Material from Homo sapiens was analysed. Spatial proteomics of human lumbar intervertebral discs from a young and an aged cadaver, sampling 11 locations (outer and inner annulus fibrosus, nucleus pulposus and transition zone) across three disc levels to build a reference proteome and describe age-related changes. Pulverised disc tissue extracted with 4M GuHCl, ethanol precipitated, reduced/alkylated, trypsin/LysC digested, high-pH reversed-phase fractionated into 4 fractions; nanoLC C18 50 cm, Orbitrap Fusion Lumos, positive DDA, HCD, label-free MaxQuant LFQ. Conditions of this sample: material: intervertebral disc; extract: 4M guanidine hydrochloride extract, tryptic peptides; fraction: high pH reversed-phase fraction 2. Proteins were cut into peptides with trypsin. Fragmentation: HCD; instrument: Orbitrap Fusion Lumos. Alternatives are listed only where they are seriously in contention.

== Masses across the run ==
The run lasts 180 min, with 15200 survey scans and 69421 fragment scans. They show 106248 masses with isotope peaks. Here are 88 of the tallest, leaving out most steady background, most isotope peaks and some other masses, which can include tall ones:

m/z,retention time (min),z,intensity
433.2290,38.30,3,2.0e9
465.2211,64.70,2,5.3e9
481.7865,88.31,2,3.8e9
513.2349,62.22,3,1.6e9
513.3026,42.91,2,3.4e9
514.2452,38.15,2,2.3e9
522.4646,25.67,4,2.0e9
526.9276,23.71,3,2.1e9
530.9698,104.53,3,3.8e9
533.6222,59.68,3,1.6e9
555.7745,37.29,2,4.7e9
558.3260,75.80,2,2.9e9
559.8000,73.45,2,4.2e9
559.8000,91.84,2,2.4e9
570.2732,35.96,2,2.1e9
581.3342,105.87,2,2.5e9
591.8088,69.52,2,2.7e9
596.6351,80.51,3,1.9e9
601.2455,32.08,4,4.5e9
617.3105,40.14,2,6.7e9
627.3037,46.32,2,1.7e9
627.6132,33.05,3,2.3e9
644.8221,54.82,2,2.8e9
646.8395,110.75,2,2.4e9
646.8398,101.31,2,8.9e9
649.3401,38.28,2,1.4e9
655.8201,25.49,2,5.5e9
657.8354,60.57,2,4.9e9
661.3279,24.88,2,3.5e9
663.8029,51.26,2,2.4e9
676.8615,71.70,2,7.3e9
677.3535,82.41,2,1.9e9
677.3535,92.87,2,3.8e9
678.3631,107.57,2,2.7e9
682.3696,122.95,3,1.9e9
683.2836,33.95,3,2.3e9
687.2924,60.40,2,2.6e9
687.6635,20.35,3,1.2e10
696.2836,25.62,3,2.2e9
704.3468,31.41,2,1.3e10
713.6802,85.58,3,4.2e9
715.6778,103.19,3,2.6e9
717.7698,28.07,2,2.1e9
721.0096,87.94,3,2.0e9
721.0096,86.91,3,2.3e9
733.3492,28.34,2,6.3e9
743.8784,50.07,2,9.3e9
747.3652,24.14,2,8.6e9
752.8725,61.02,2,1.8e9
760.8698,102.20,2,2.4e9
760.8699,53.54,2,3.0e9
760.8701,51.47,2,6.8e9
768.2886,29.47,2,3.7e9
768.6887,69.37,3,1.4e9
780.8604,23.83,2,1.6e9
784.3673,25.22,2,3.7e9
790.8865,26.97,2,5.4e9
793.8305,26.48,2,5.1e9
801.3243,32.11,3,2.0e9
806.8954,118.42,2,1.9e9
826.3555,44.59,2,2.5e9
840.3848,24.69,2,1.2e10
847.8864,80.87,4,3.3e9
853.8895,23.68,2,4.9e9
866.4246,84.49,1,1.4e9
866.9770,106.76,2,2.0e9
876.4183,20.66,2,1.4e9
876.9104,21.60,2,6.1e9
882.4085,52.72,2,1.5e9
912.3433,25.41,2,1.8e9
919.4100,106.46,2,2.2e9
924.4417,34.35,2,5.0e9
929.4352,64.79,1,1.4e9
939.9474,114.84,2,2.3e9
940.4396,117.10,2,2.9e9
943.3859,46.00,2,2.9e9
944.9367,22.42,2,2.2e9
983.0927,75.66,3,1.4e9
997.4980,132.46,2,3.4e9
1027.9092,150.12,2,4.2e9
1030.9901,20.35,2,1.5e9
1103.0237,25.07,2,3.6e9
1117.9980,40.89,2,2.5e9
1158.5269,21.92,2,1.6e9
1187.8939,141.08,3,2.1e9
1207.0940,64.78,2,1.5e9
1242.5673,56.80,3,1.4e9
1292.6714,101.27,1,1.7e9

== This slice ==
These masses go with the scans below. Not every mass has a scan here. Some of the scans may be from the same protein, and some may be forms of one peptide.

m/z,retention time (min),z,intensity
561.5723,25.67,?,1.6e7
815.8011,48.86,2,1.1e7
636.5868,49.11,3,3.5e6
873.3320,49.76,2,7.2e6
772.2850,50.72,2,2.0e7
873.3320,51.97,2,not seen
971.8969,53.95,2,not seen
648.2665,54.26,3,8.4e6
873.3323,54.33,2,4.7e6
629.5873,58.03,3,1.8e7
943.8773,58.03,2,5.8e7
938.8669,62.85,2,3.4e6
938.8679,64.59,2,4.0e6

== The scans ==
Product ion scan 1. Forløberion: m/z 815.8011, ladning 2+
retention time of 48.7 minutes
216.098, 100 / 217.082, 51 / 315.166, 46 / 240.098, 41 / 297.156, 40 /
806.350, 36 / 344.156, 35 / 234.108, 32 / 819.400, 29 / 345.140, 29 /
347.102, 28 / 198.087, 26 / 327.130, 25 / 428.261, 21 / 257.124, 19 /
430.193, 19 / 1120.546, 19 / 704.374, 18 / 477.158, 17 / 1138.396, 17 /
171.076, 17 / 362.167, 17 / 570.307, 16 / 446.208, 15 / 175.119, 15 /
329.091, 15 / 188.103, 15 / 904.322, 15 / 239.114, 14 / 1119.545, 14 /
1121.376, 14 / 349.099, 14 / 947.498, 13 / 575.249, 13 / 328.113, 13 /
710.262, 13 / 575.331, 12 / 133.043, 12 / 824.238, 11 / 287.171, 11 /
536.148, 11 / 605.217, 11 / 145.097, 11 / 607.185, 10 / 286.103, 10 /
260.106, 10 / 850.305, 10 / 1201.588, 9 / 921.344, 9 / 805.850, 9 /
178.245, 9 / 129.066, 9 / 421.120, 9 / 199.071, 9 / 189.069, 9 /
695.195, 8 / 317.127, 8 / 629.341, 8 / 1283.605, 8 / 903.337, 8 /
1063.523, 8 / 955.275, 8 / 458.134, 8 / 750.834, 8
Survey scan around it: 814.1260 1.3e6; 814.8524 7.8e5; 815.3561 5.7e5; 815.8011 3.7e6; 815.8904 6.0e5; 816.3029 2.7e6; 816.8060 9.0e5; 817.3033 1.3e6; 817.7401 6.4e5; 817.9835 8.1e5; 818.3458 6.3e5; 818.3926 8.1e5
Candidates, best first:
1. NTVMEC[Carbamidomethyl]DAC[Carbamidomethyl]GMQQS [99%]
What each peak is: b2+ 216.098; y2-NH3+ 217.082; b3+ 315.166; b3-H2O+ 297.156; y3-H2O+ 344.156; y2+ 234.108; y3-NH3+ 345.140; internal-C[Carbamidomethyl]DA 347.102; b2-H2O+ 198.087; internal-QQ 257.124; internal-C[Carbamidomethyl]GMQ 477.158; b10+ 1138.396; y3+ 362.167; b4+ 446.208; a2+ 188.103; b8-NH3+ 904.322; b10-NH3+ 1121.376; internal-C[Carbamidomethyl]GM 349.099; b5+ 575.249; y6+ 710.262; imm(C(cam)) 133.043; a3+ 287.171; internal-MEC[Carbamidomethyl]D 536.148; internal-MQ 260.106; b7+ 850.305; b8+ 921.344; internal-MEC[Carbamidomethyl] 421.120; b2-NH3+ 199.071; internal-GM 189.069; internal-GMQ 317.127; b8-H2O+ 903.337

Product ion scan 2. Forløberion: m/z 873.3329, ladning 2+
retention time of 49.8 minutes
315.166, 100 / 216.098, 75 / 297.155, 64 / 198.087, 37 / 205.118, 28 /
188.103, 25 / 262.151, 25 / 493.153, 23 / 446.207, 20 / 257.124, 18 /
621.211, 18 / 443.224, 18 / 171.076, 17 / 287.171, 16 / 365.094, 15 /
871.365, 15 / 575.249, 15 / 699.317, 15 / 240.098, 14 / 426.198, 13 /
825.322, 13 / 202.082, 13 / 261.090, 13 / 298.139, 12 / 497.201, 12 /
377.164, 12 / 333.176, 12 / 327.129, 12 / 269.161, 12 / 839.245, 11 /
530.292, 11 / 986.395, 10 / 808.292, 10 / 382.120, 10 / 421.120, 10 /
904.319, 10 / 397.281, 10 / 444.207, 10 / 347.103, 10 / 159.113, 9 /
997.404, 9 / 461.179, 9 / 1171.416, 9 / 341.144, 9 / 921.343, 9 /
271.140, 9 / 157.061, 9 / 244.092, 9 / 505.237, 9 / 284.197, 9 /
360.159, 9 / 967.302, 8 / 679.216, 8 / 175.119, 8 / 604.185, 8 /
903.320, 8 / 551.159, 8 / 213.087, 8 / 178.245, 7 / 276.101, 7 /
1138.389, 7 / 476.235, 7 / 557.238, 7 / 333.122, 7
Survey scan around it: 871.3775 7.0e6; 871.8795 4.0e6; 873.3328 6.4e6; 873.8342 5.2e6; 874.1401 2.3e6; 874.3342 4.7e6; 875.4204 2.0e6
Against scan 1, this peptide measures about 115.06 Da heavier. Recurring here: that scan's b2+, b3+, b4+, b5+, b8+ and b10+. Shifted by that mass: that scan's y6+ to 825.322 (y7+ here).
Candidates, best first:
1. NTVMEC[Carbamidomethyl]DAC[Carbamidomethyl]GM[Oxidation]QQSV [99%]
What each peak is: b3+ 315.166; b2+ 216.098; b3-H2O+ 297.155; b2-H2O+ 198.087; y2+ 205.118; a2+ 188.103; internal-C[Carbamidomethyl]GM[Oxidation]Q 493.153; b4+ 446.207; internal-QQ 257.124; y4-H2O+ 443.224; a3+ 287.171; internal-C[Carbamidomethyl]GM[Oxidation] 365.094; b5+ 575.249; y7+ 825.322; internal-ME 261.090; b3-NH3+ 298.139; y3+ 333.176; y7-NH3+ 808.292; internal-MEC[Carbamidomethyl] 421.120; b8-NH3+ 904.319; y4-NH3+ 444.207; internal-C[Carbamidomethyl]DA 347.103; internal-GM[Oxidation]QQ 461.179; y10+ 1171.416; b8+ 921.343; internal-VME 360.159; internal-M[Oxidation]Q 276.101; b10+ 1138.389; b5-H2O+ 557.238; internal-GM[Oxidation]Q 333.122

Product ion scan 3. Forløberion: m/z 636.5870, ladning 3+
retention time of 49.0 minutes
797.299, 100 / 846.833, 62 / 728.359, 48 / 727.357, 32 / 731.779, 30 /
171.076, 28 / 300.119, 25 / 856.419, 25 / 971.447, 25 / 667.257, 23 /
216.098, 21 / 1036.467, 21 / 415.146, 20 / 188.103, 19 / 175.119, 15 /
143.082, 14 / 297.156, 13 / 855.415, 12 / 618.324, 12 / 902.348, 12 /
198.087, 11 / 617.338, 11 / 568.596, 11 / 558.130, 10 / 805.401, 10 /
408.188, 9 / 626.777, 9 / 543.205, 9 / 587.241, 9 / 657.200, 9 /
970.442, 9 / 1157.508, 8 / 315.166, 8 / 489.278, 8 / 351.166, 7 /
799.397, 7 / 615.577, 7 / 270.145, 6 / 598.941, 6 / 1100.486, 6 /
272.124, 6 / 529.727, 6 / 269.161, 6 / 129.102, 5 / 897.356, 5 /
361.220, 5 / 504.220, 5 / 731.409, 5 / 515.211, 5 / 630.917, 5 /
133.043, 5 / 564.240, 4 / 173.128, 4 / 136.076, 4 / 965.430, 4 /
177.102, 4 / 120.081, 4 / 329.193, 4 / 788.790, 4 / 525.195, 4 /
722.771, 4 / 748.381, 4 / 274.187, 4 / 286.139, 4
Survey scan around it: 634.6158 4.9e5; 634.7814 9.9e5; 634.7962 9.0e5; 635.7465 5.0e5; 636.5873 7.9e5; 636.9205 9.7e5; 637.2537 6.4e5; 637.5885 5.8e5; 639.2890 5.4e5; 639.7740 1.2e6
Candidates, best first:
1. NTVMEC[Carbamidomethyl]DAC[Carbamidomethyl]GMQQSVR with a sodium ion in place of a proton (+21.982 Da) (unlocalised) [90%]
What each peak is: y13++ 797.299; y14++ 846.833; y12++ 731.779; y11++ 667.257; b2+ 216.098; y9+ 1036.467; a2+ 188.103; y1+ 175.119; b3-H2O+ 297.156; b2-H2O+ 198.087; y5+ 617.338; internal-MEC[Carbamidomethyl]D[Cation:Na] 558.130; y7+ 805.401; y10++ 587.241; b3+ 315.166; y4+ 489.278; y15++ 897.356; y3+ 361.220; parent-NH3+++ 630.917; imm(C(cam)) 133.043; y8+ 965.430; y13-NH3++ 788.790; y12-H2O++ 722.771; y6+ 748.381; y2+ 274.187

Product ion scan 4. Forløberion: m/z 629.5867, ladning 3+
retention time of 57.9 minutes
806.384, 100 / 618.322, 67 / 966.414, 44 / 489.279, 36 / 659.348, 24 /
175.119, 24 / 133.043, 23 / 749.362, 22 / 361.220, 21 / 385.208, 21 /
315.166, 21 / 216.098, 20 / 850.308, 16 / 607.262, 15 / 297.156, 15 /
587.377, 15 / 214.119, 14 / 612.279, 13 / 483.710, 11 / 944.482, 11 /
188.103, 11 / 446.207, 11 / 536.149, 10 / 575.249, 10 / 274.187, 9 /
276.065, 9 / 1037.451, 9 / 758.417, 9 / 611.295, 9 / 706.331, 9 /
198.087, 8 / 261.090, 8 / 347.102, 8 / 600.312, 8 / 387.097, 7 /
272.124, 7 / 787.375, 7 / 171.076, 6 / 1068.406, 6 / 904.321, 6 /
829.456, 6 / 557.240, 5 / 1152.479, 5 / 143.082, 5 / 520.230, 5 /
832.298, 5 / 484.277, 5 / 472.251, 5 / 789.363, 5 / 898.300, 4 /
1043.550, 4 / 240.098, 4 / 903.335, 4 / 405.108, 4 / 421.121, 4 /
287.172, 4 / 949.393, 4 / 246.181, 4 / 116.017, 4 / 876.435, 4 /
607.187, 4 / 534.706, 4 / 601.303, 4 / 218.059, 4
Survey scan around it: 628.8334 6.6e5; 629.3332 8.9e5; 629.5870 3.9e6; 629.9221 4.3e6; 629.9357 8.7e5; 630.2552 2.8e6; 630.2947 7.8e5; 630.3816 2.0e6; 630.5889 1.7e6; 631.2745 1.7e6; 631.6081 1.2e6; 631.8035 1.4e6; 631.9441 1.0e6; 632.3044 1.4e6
Against scan 3, this peptide measures about 21.00 Da lighter. Recurring here: scan 3's b2+, b3+, y1+, y2+, y3+ and y4+.
Candidates, best first:
1. NTVMEC[Carbamidomethyl]DAC[Carbamidomethyl]GMQ[Deamidated]QSVR [98%]
What each peak is: y7+ 806.384; y5+ 618.322; y8+ 966.414; y4+ 489.279; y1+ 175.119; imm(C(cam)) 133.043; y6+ 749.362; y3+ 361.220; b3+ 315.166; b2+ 216.098; b7+ 850.308; b3-H2O+ 297.156; y8++ 483.710; a2+ 188.103; b4+ 446.207; internal-MEC[Carbamidomethyl]D 536.149; b5+ 575.249; y2+ 274.187; internal-C[Carbamidomethyl]D 276.065; y9+ 1037.451; b2-H2O+ 198.087; internal-ME 261.090; internal-C[Carbamidomethyl]DA 347.102; y5-H2O+ 600.312; internal-EC[Carbamidomethyl]D-H2O 387.097; b8-NH3+ 904.321; b5-H2O+ 557.240; y10+ 1152.479; b7-H2O+ 832.298; y4-NH3+ 472.251; y7-NH3+ 789.363; b8-H2O+ 903.335; internal-EC[Carbamidomethyl]D 405.108; internal-MEC[Carbamidomethyl] 421.121; a3+ 287.172; y8-NH3+ 949.393; internal-C[Carbamidomethyl]G 218.059

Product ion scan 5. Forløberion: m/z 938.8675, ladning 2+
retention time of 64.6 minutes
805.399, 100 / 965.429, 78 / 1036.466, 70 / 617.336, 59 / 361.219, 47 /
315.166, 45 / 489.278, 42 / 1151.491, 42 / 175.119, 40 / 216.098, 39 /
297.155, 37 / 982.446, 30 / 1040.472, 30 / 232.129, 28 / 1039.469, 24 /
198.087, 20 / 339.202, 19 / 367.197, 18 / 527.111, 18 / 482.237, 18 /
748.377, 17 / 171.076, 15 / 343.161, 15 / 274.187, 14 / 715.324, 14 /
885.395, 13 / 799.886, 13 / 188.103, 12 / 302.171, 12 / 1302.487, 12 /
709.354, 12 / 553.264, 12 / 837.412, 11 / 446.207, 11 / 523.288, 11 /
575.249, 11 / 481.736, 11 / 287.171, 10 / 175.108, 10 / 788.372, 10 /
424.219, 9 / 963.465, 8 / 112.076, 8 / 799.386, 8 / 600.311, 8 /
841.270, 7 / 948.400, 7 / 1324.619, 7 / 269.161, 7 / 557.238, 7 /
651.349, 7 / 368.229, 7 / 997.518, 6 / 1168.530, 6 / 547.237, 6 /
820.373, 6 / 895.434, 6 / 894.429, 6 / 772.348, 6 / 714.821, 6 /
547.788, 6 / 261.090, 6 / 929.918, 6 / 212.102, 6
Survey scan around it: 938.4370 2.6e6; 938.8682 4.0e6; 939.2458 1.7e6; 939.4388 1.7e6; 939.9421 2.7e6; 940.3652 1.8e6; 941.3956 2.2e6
Against scan 4, the neutral mass is about 10.02 Da lighter. Shared peaks include scan 4's b2+, b3+, b4+, b5+, y1+, y2+, y3+ and y4+.
Candidates, best first:
1. NTVMEC[Trioxidation]DAC[Carbamidomethyl]GMQQSVR [90%]
What each peak is: y7+ 805.399; y8+ 965.429; y9+ 1036.466; y5+ 617.336; y3+ 361.219; b3+ 315.166; y4+ 489.278; y10+ 1151.491; y1+ 175.119; b2+ 216.098; b3-H2O+ 297.155; b2-H2O+ 198.087; internal-MEC[Trioxidation]D 527.111; y6+ 748.377; y2+ 274.187; a2+ 188.103; y11+ 1302.487; b4+ 446.207; b5+ 575.249; a3+ 287.171; y7-NH3+ 788.372; y5-NH3+ 600.311; b7+ 841.270; y8-NH3+ 948.400; b5-H2O+ 557.238; internal-ME 261.090

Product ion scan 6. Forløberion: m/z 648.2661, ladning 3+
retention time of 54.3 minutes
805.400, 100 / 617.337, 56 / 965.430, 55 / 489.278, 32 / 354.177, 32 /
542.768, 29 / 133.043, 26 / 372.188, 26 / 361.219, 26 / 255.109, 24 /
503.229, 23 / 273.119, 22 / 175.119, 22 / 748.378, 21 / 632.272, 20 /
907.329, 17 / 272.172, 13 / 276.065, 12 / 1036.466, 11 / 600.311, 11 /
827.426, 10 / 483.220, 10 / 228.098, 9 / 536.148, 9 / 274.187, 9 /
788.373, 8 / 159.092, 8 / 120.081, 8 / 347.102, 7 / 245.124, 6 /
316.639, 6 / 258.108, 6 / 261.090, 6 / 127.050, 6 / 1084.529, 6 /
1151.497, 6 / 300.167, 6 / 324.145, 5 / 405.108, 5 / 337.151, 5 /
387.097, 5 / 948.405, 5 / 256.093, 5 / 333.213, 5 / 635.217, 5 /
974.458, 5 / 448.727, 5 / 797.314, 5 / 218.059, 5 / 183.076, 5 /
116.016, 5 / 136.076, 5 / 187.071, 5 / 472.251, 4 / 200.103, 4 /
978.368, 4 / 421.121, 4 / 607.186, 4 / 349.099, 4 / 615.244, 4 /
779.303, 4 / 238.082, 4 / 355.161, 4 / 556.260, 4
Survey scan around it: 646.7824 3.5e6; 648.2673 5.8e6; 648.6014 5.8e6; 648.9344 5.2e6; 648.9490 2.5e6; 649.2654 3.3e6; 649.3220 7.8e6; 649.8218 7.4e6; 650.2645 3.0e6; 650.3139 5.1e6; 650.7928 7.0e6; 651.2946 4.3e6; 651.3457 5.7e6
Relative to scan 3, the neutral mass is about 35.04 Da heavier. Recurring here: scan 3's y2+, y3+, y4+, y5+, y6+, y7+, y8+ and y9+.
Candidates, best first:
1. [Carbamidomethyl]-NTVMEC[Carbamidomethyl]DAC[Carbamidomethyl]GMQQSVR [70%]
What each peak is: y7+ 805.400; y5+ 617.337; y8+ 965.430; y4+ 489.278; b3-H2O+ 354.177; imm(C(cam)) 133.043; b3+ 372.188; y3+ 361.219; b2-H2O+ 255.109; b4+ 503.229; b2+ 273.119; y1+ 175.119; y6+ 748.378; b5+ 632.272; b7+ 907.329; internal-C[Carbamidomethyl]D 276.065; y9+ 1036.466; y5-NH3+ 600.311; y8++ 483.220; internal-MEC[Carbamidomethyl]D 536.148; y2+ 274.187; y7-NH3+ 788.373; internal-C[Carbamidomethyl]DA 347.102; a2+ 245.124; internal-ME 261.090; y10+ 1151.497; y5-H2O++ 300.167; internal-EC[Carbamidomethyl]D 405.108; internal-EC[Carbamidomethyl]D-H2O 387.097; y8-NH3+ 948.405; b2-NH3+ 256.093; internal-C[Carbamidomethyl]G 218.059; internal-DA 187.071; y4-NH3+ 472.251; b8+ 978.368; internal-MEC[Carbamidomethyl] 421.121; internal-C[Carbamidomethyl]GM 349.099; b5-NH3+ 615.244; b3-NH3+ 355.161

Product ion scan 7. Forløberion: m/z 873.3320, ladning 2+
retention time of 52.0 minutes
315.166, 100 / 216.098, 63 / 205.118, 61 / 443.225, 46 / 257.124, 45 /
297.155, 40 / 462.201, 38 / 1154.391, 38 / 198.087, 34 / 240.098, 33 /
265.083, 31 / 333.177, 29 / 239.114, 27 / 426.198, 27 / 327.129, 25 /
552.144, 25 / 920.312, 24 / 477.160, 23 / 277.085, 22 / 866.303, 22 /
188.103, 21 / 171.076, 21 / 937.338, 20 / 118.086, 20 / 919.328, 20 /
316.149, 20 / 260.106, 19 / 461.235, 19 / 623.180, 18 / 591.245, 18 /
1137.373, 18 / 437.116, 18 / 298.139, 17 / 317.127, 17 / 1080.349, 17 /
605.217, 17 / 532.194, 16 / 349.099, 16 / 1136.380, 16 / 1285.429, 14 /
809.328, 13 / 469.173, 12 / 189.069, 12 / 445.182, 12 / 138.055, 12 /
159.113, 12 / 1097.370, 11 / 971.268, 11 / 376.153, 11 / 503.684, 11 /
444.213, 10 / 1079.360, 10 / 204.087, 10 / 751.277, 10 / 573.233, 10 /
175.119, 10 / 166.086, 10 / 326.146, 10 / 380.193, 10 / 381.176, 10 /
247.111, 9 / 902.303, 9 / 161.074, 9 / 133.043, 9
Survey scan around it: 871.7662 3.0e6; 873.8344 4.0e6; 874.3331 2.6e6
Same precursor as scan 2, but 2 min later. A modification may sit on another residue here, which would move the fragments between the two sites. Recurring here: scan 2's b2+, b3+, y2+ and y3+.
Candidates, best first:
1. NTVM[Oxidation]EC[Carbamidomethyl]DAC[Carbamidomethyl]GMQQSV [99%]
What each peak is: b3+ 315.166; b2+ 216.098; y2+ 205.118; y4-H2O+ 443.225; internal-QQ 257.124; b3-H2O+ 297.155; b4+ 462.201; b10+ 1154.391; b2-H2O+ 198.087; y3+ 333.177; internal-M[Oxidation]EC[Carbamidomethyl]D 552.144; b8-NH3+ 920.312; internal-C[Carbamidomethyl]GMQ 477.160; internal-M[Oxidation]E 277.085; b7+ 866.303; a2+ 188.103; b8+ 937.338; y1+ 118.086; b8-H2O+ 919.328; y3-NH3+ 316.149; internal-MQ 260.106; y4+ 461.235; b5+ 591.245; b10-NH3+ 1137.373; internal-M[Oxidation]EC[Carbamidomethyl] 437.116; b3-NH3+ 298.139; internal-GMQ 317.127; b9-NH3+ 1080.349; internal-C[Carbamidomethyl]GM 349.099; b10-H2O+ 1136.380; b11+ 1285.429; y7+ 809.328; internal-GM 189.069; b9+ 1097.370; internal-VM[Oxidation]E 376.153; y4-NH3+ 444.213; b9-H2O+ 1079.360; b6+ 751.277; b5-H2O+ 573.233; internal-VM[Oxidation] 247.111; internal-GM-CO 161.074; imm(C(cam)) 133.043

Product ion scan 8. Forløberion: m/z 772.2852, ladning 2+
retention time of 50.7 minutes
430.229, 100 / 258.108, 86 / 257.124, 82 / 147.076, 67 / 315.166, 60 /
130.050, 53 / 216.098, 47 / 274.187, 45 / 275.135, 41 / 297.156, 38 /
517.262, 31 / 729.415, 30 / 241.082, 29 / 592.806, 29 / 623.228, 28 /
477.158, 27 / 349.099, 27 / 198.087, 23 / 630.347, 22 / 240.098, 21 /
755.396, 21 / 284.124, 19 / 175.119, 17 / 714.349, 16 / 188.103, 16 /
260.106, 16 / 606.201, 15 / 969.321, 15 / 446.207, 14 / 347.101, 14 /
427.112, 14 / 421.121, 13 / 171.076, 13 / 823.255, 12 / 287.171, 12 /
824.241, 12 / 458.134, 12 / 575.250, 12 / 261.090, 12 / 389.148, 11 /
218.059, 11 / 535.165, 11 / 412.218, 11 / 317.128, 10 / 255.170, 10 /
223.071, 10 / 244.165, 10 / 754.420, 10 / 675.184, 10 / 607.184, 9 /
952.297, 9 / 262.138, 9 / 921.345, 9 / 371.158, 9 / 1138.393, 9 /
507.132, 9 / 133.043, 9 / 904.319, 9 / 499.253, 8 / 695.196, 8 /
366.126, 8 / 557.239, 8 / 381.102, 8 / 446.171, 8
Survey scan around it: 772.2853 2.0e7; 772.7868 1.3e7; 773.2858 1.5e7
Against scan 1, this peptide measures about 87.03 Da lighter. Recurring here: that scan's b2+, b3+, b4+, b5+, b8+ and b10+. Shifted by that mass: scan 1's y2+ to 147.076 (y1+ here), y3+ to 275.135 (y2+ here), y6+ to 623.228 (y5+ here).
Candidates, best first:
1. NTVMEC[Carbamidomethyl]DAC[Carbamidomethyl]GMQQ [99%]
What each peak is: y2-NH3+ 258.108; y2-H2O+ 257.124; y1+ 147.076; b3+ 315.166; y1-NH3+ 130.050; b2+ 216.098; y2+ 275.135; b3-H2O+ 297.156; y5+ 623.228; internal-C[Carbamidomethyl]GMQ 477.158; internal-C[Carbamidomethyl]GM 349.099; b2-H2O+ 198.087; a2+ 188.103; internal-MQ 260.106; y5-NH3+ 606.201; y8+ 969.321; b4+ 446.207; internal-C[Carbamidomethyl]DA 347.101; internal-MEC[Carbamidomethyl] 421.121; a3+ 287.171; b5+ 575.250; internal-ME 261.090; y3-NH3+ 389.148; internal-C[Carbamidomethyl]G 218.059; internal-GMQ 317.128; y8-NH3+ 952.297; b8+ 921.345; b10+ 1138.393; internal-C[Carbamidomethyl]DAC[Carbamidomethyl] 507.132; imm(C(cam)) 133.043; b8-NH3+ 904.319; b5-H2O+ 557.239; y4-NH3+ 446.171

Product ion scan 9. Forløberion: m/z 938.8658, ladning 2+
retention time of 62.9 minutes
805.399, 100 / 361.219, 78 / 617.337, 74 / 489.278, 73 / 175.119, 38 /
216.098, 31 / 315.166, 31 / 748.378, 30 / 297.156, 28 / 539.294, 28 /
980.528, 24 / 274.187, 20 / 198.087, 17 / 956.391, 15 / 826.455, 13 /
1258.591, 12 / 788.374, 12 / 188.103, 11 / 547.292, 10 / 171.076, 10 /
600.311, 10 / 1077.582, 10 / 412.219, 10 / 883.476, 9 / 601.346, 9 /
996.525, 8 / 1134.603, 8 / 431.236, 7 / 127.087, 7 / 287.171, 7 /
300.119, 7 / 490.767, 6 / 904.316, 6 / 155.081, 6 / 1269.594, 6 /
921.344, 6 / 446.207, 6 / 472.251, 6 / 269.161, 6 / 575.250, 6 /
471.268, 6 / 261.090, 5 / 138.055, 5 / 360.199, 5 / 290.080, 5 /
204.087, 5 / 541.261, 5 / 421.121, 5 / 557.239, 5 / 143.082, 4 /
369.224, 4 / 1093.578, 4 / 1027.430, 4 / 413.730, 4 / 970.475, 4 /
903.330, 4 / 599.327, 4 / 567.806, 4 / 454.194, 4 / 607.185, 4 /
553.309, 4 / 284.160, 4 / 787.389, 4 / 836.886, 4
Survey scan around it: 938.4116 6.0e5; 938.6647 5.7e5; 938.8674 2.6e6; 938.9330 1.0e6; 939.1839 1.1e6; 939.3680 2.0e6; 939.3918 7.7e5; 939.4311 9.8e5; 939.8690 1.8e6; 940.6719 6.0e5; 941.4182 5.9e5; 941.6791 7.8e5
Same precursor as scan 5, but 2 min earlier. A modification may sit on another residue here, which would move the fragments between the two sites. Shared peaks include scan 5's b5+, y1+, y2+, y3+, y4+, y5+, y6+ and y7+.
Candidates, best first:
1. NTVMEC[Carbamidomethyl]DAC[Trioxidation]GMQQSVR [90%]
What each peak is: y7+ 805.399; y3+ 361.219; y5+ 617.337; y4+ 489.278; y1+ 175.119; b2+ 216.098; b3+ 315.166; y6+ 748.378; b3-H2O+ 297.156; y2+ 274.187; b2-H2O+ 198.087; y8+ 956.391; y7-NH3+ 788.374; a2+ 188.103; y5-NH3+ 600.311; a3+ 287.171; b8-NH3+ 904.316; b8+ 921.344; b4+ 446.207; y4-NH3+ 472.251; b5+ 575.250; y4-H2O+ 471.268; internal-ME 261.090; internal-EC[Carbamidomethyl] 290.080; internal-MEC[Carbamidomethyl] 421.121; b5-H2O+ 557.239; y9+ 1027.430; b8-H2O+ 903.330; y5-H2O+ 599.327; y7-H2O+ 787.389

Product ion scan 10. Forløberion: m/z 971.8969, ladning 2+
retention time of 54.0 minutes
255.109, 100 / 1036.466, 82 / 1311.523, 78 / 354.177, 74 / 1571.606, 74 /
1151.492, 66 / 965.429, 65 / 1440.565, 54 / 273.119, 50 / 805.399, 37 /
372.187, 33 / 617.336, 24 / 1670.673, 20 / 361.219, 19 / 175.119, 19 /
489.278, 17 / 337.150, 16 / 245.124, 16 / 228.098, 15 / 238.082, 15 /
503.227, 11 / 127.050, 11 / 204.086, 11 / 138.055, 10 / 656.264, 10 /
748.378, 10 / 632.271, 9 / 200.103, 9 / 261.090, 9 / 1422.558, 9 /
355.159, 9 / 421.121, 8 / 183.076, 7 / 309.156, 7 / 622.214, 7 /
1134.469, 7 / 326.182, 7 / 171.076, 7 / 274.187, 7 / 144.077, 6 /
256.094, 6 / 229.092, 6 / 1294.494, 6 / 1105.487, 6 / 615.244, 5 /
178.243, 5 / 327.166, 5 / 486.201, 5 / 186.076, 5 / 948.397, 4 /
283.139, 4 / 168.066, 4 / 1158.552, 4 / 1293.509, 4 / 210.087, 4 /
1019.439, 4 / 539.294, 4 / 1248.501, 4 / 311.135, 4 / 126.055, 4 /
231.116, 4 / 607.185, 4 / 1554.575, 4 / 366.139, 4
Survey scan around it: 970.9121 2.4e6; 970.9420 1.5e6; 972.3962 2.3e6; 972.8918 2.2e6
Relative to scan 3, this peptide measures about 35.04 Da heavier. The peaks in common include scan 3's y2+, y3+, y4+, y5+, y6+, y7+, y8+ and y9+.
Candidates, best first:
1. [Carbamidomethyl]-NTVMEC[Carbamidomethyl]DAC[Carbamidomethyl]GMQQSVR [50%]
What each peak is: b2-H2O+ 255.109; y9+ 1036.466; y11+ 1311.523; b3-H2O+ 354.177; y13+ 1571.606; y10+ 1151.492; y8+ 965.429; y12+ 1440.565; b2+ 273.119; y7+ 805.399; b3+ 372.187; y5+ 617.336; y14+ 1670.673; y3+ 361.219; y1+ 175.119; y4+ 489.278; a2+ 245.124; b4+ 503.227; y11++ 656.264; y6+ 748.378; b5+ 632.271; internal-ME 261.090; y12-H2O+ 1422.558; b3-NH3+ 355.159; internal-MEC[Carbamidomethyl] 421.121; y10-NH3+ 1134.469; y2+ 274.187; a1+ 144.077; b2-NH3+ 256.094; y11-NH3+ 1294.494; b5-NH3+ 615.244; b4-NH3+ 486.201; y8-NH3+ 948.397; y11-H2O+ 1293.509; y9-NH3+ 1019.439; internal-VM 231.116; y13-NH3+ 1554.575

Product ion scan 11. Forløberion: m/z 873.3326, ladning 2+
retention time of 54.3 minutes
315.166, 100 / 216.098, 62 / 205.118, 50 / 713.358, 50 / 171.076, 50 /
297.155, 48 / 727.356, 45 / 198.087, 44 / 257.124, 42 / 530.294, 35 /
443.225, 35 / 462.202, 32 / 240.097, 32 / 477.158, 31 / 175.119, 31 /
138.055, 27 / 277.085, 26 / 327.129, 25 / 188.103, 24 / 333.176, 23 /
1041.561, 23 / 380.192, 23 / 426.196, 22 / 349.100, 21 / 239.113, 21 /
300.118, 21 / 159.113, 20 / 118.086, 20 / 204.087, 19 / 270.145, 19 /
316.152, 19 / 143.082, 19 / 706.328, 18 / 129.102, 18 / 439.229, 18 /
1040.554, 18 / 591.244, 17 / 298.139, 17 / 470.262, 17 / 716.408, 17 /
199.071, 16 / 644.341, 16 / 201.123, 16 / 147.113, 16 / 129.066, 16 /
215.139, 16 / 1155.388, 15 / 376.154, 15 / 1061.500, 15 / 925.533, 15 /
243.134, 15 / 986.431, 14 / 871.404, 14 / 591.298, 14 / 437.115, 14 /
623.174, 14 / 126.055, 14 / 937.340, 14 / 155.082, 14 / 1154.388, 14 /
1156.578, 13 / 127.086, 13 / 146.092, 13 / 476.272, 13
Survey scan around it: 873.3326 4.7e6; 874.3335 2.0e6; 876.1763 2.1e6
Same precursor as scan 2, but 5 min later. A modification may sit on another residue here, which would move the fragments between the two sites. Recurring here: scan 2's b2+, b3+, y2+ and y3+.
Candidates, best first:
1. NTVM[Oxidation]EC[Carbamidomethyl]DAC[Carbamidomethyl]GMQQSV [99%]
What each peak is: b3+ 315.166; b2+ 216.098; y2+ 205.118; b3-H2O+ 297.155; b2-H2O+ 198.087; y4-H2O+ 443.225; b4+ 462.202; internal-C[Carbamidomethyl]GMQ 477.158; a2+ 188.103; y3+ 333.176; internal-C[Carbamidomethyl]GM 349.100; y1+ 118.086; y3-NH3+ 316.152; b5+ 591.244; b3-NH3+ 298.139; b2-NH3+ 199.071; b10+ M+1 1155.388; internal-VM[Oxidation]E 376.154; internal-M[Oxidation]EC[Carbamidomethyl] 437.115; b8+ 937.340; b10+ 1154.388

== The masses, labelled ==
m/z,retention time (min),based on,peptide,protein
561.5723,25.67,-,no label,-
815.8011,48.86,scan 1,NTVMEC[Carbamidomethyl]DAC[Carbamidomethyl]GMQQS,COMP
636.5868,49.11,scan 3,NTVMEC[Carbamidomethyl]DAC[Carbamidomethyl]GMQQSVR + a sodium ion in place of a proton (+21.982 Da) (site open),COMP
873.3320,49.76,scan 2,NTVMEC[Carbamidomethyl]DAC[Carbamidomethyl]GM[Oxidation]QQSV,COMP
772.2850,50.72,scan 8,NTVMEC[Carbamidomethyl]DAC[Carbamidomethyl]GMQQ,COMP
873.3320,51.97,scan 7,NTVM[Oxidation]EC[Carbamidomethyl]DAC[Carbamidomethyl]GMQQSV,COMP
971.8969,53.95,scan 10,[Carbamidomethyl]-NTVMEC[Carbamidomethyl]DAC[Carbamidomethyl]GMQQSVR (uncertain),"COMP, if the peptide is right"
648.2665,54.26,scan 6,[Carbamidomethyl]-NTVMEC[Carbamidomethyl]DAC[Carbamidomethyl]GMQQSVR (uncertain),"COMP, if the peptide is right"
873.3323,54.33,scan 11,NTVM[Oxidation]EC[Carbamidomethyl]DAC[Carbamidomethyl]GMQQSV,COMP
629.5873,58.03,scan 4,NTVMEC[Carbamidomethyl]DAC[Carbamidomethyl]GMQ[Deamidated]QSVR,COMP
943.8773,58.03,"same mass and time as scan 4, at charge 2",NTVMEC[Carbamidomethyl]DAC[Carbamidomethyl]GMQ[Deamidated]QSVR,COMP
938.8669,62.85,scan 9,NTVMEC[Carbamidomethyl]DAC[Trioxidation]GMQQSVR,COMP
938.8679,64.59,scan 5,NTVMEC[Trioxidation]DAC[Carbamidomethyl]GMQQSVR,COMP

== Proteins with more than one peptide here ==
- Scans 1, 2, 3, 4, 5, 7, 8, 9 and 11: 4 peptides of Cartilage oligomeric matrix protein (COMP, P49747). These scans cover residues 64-79 of its 757 residues. Scans 6 and 10 may belong here too.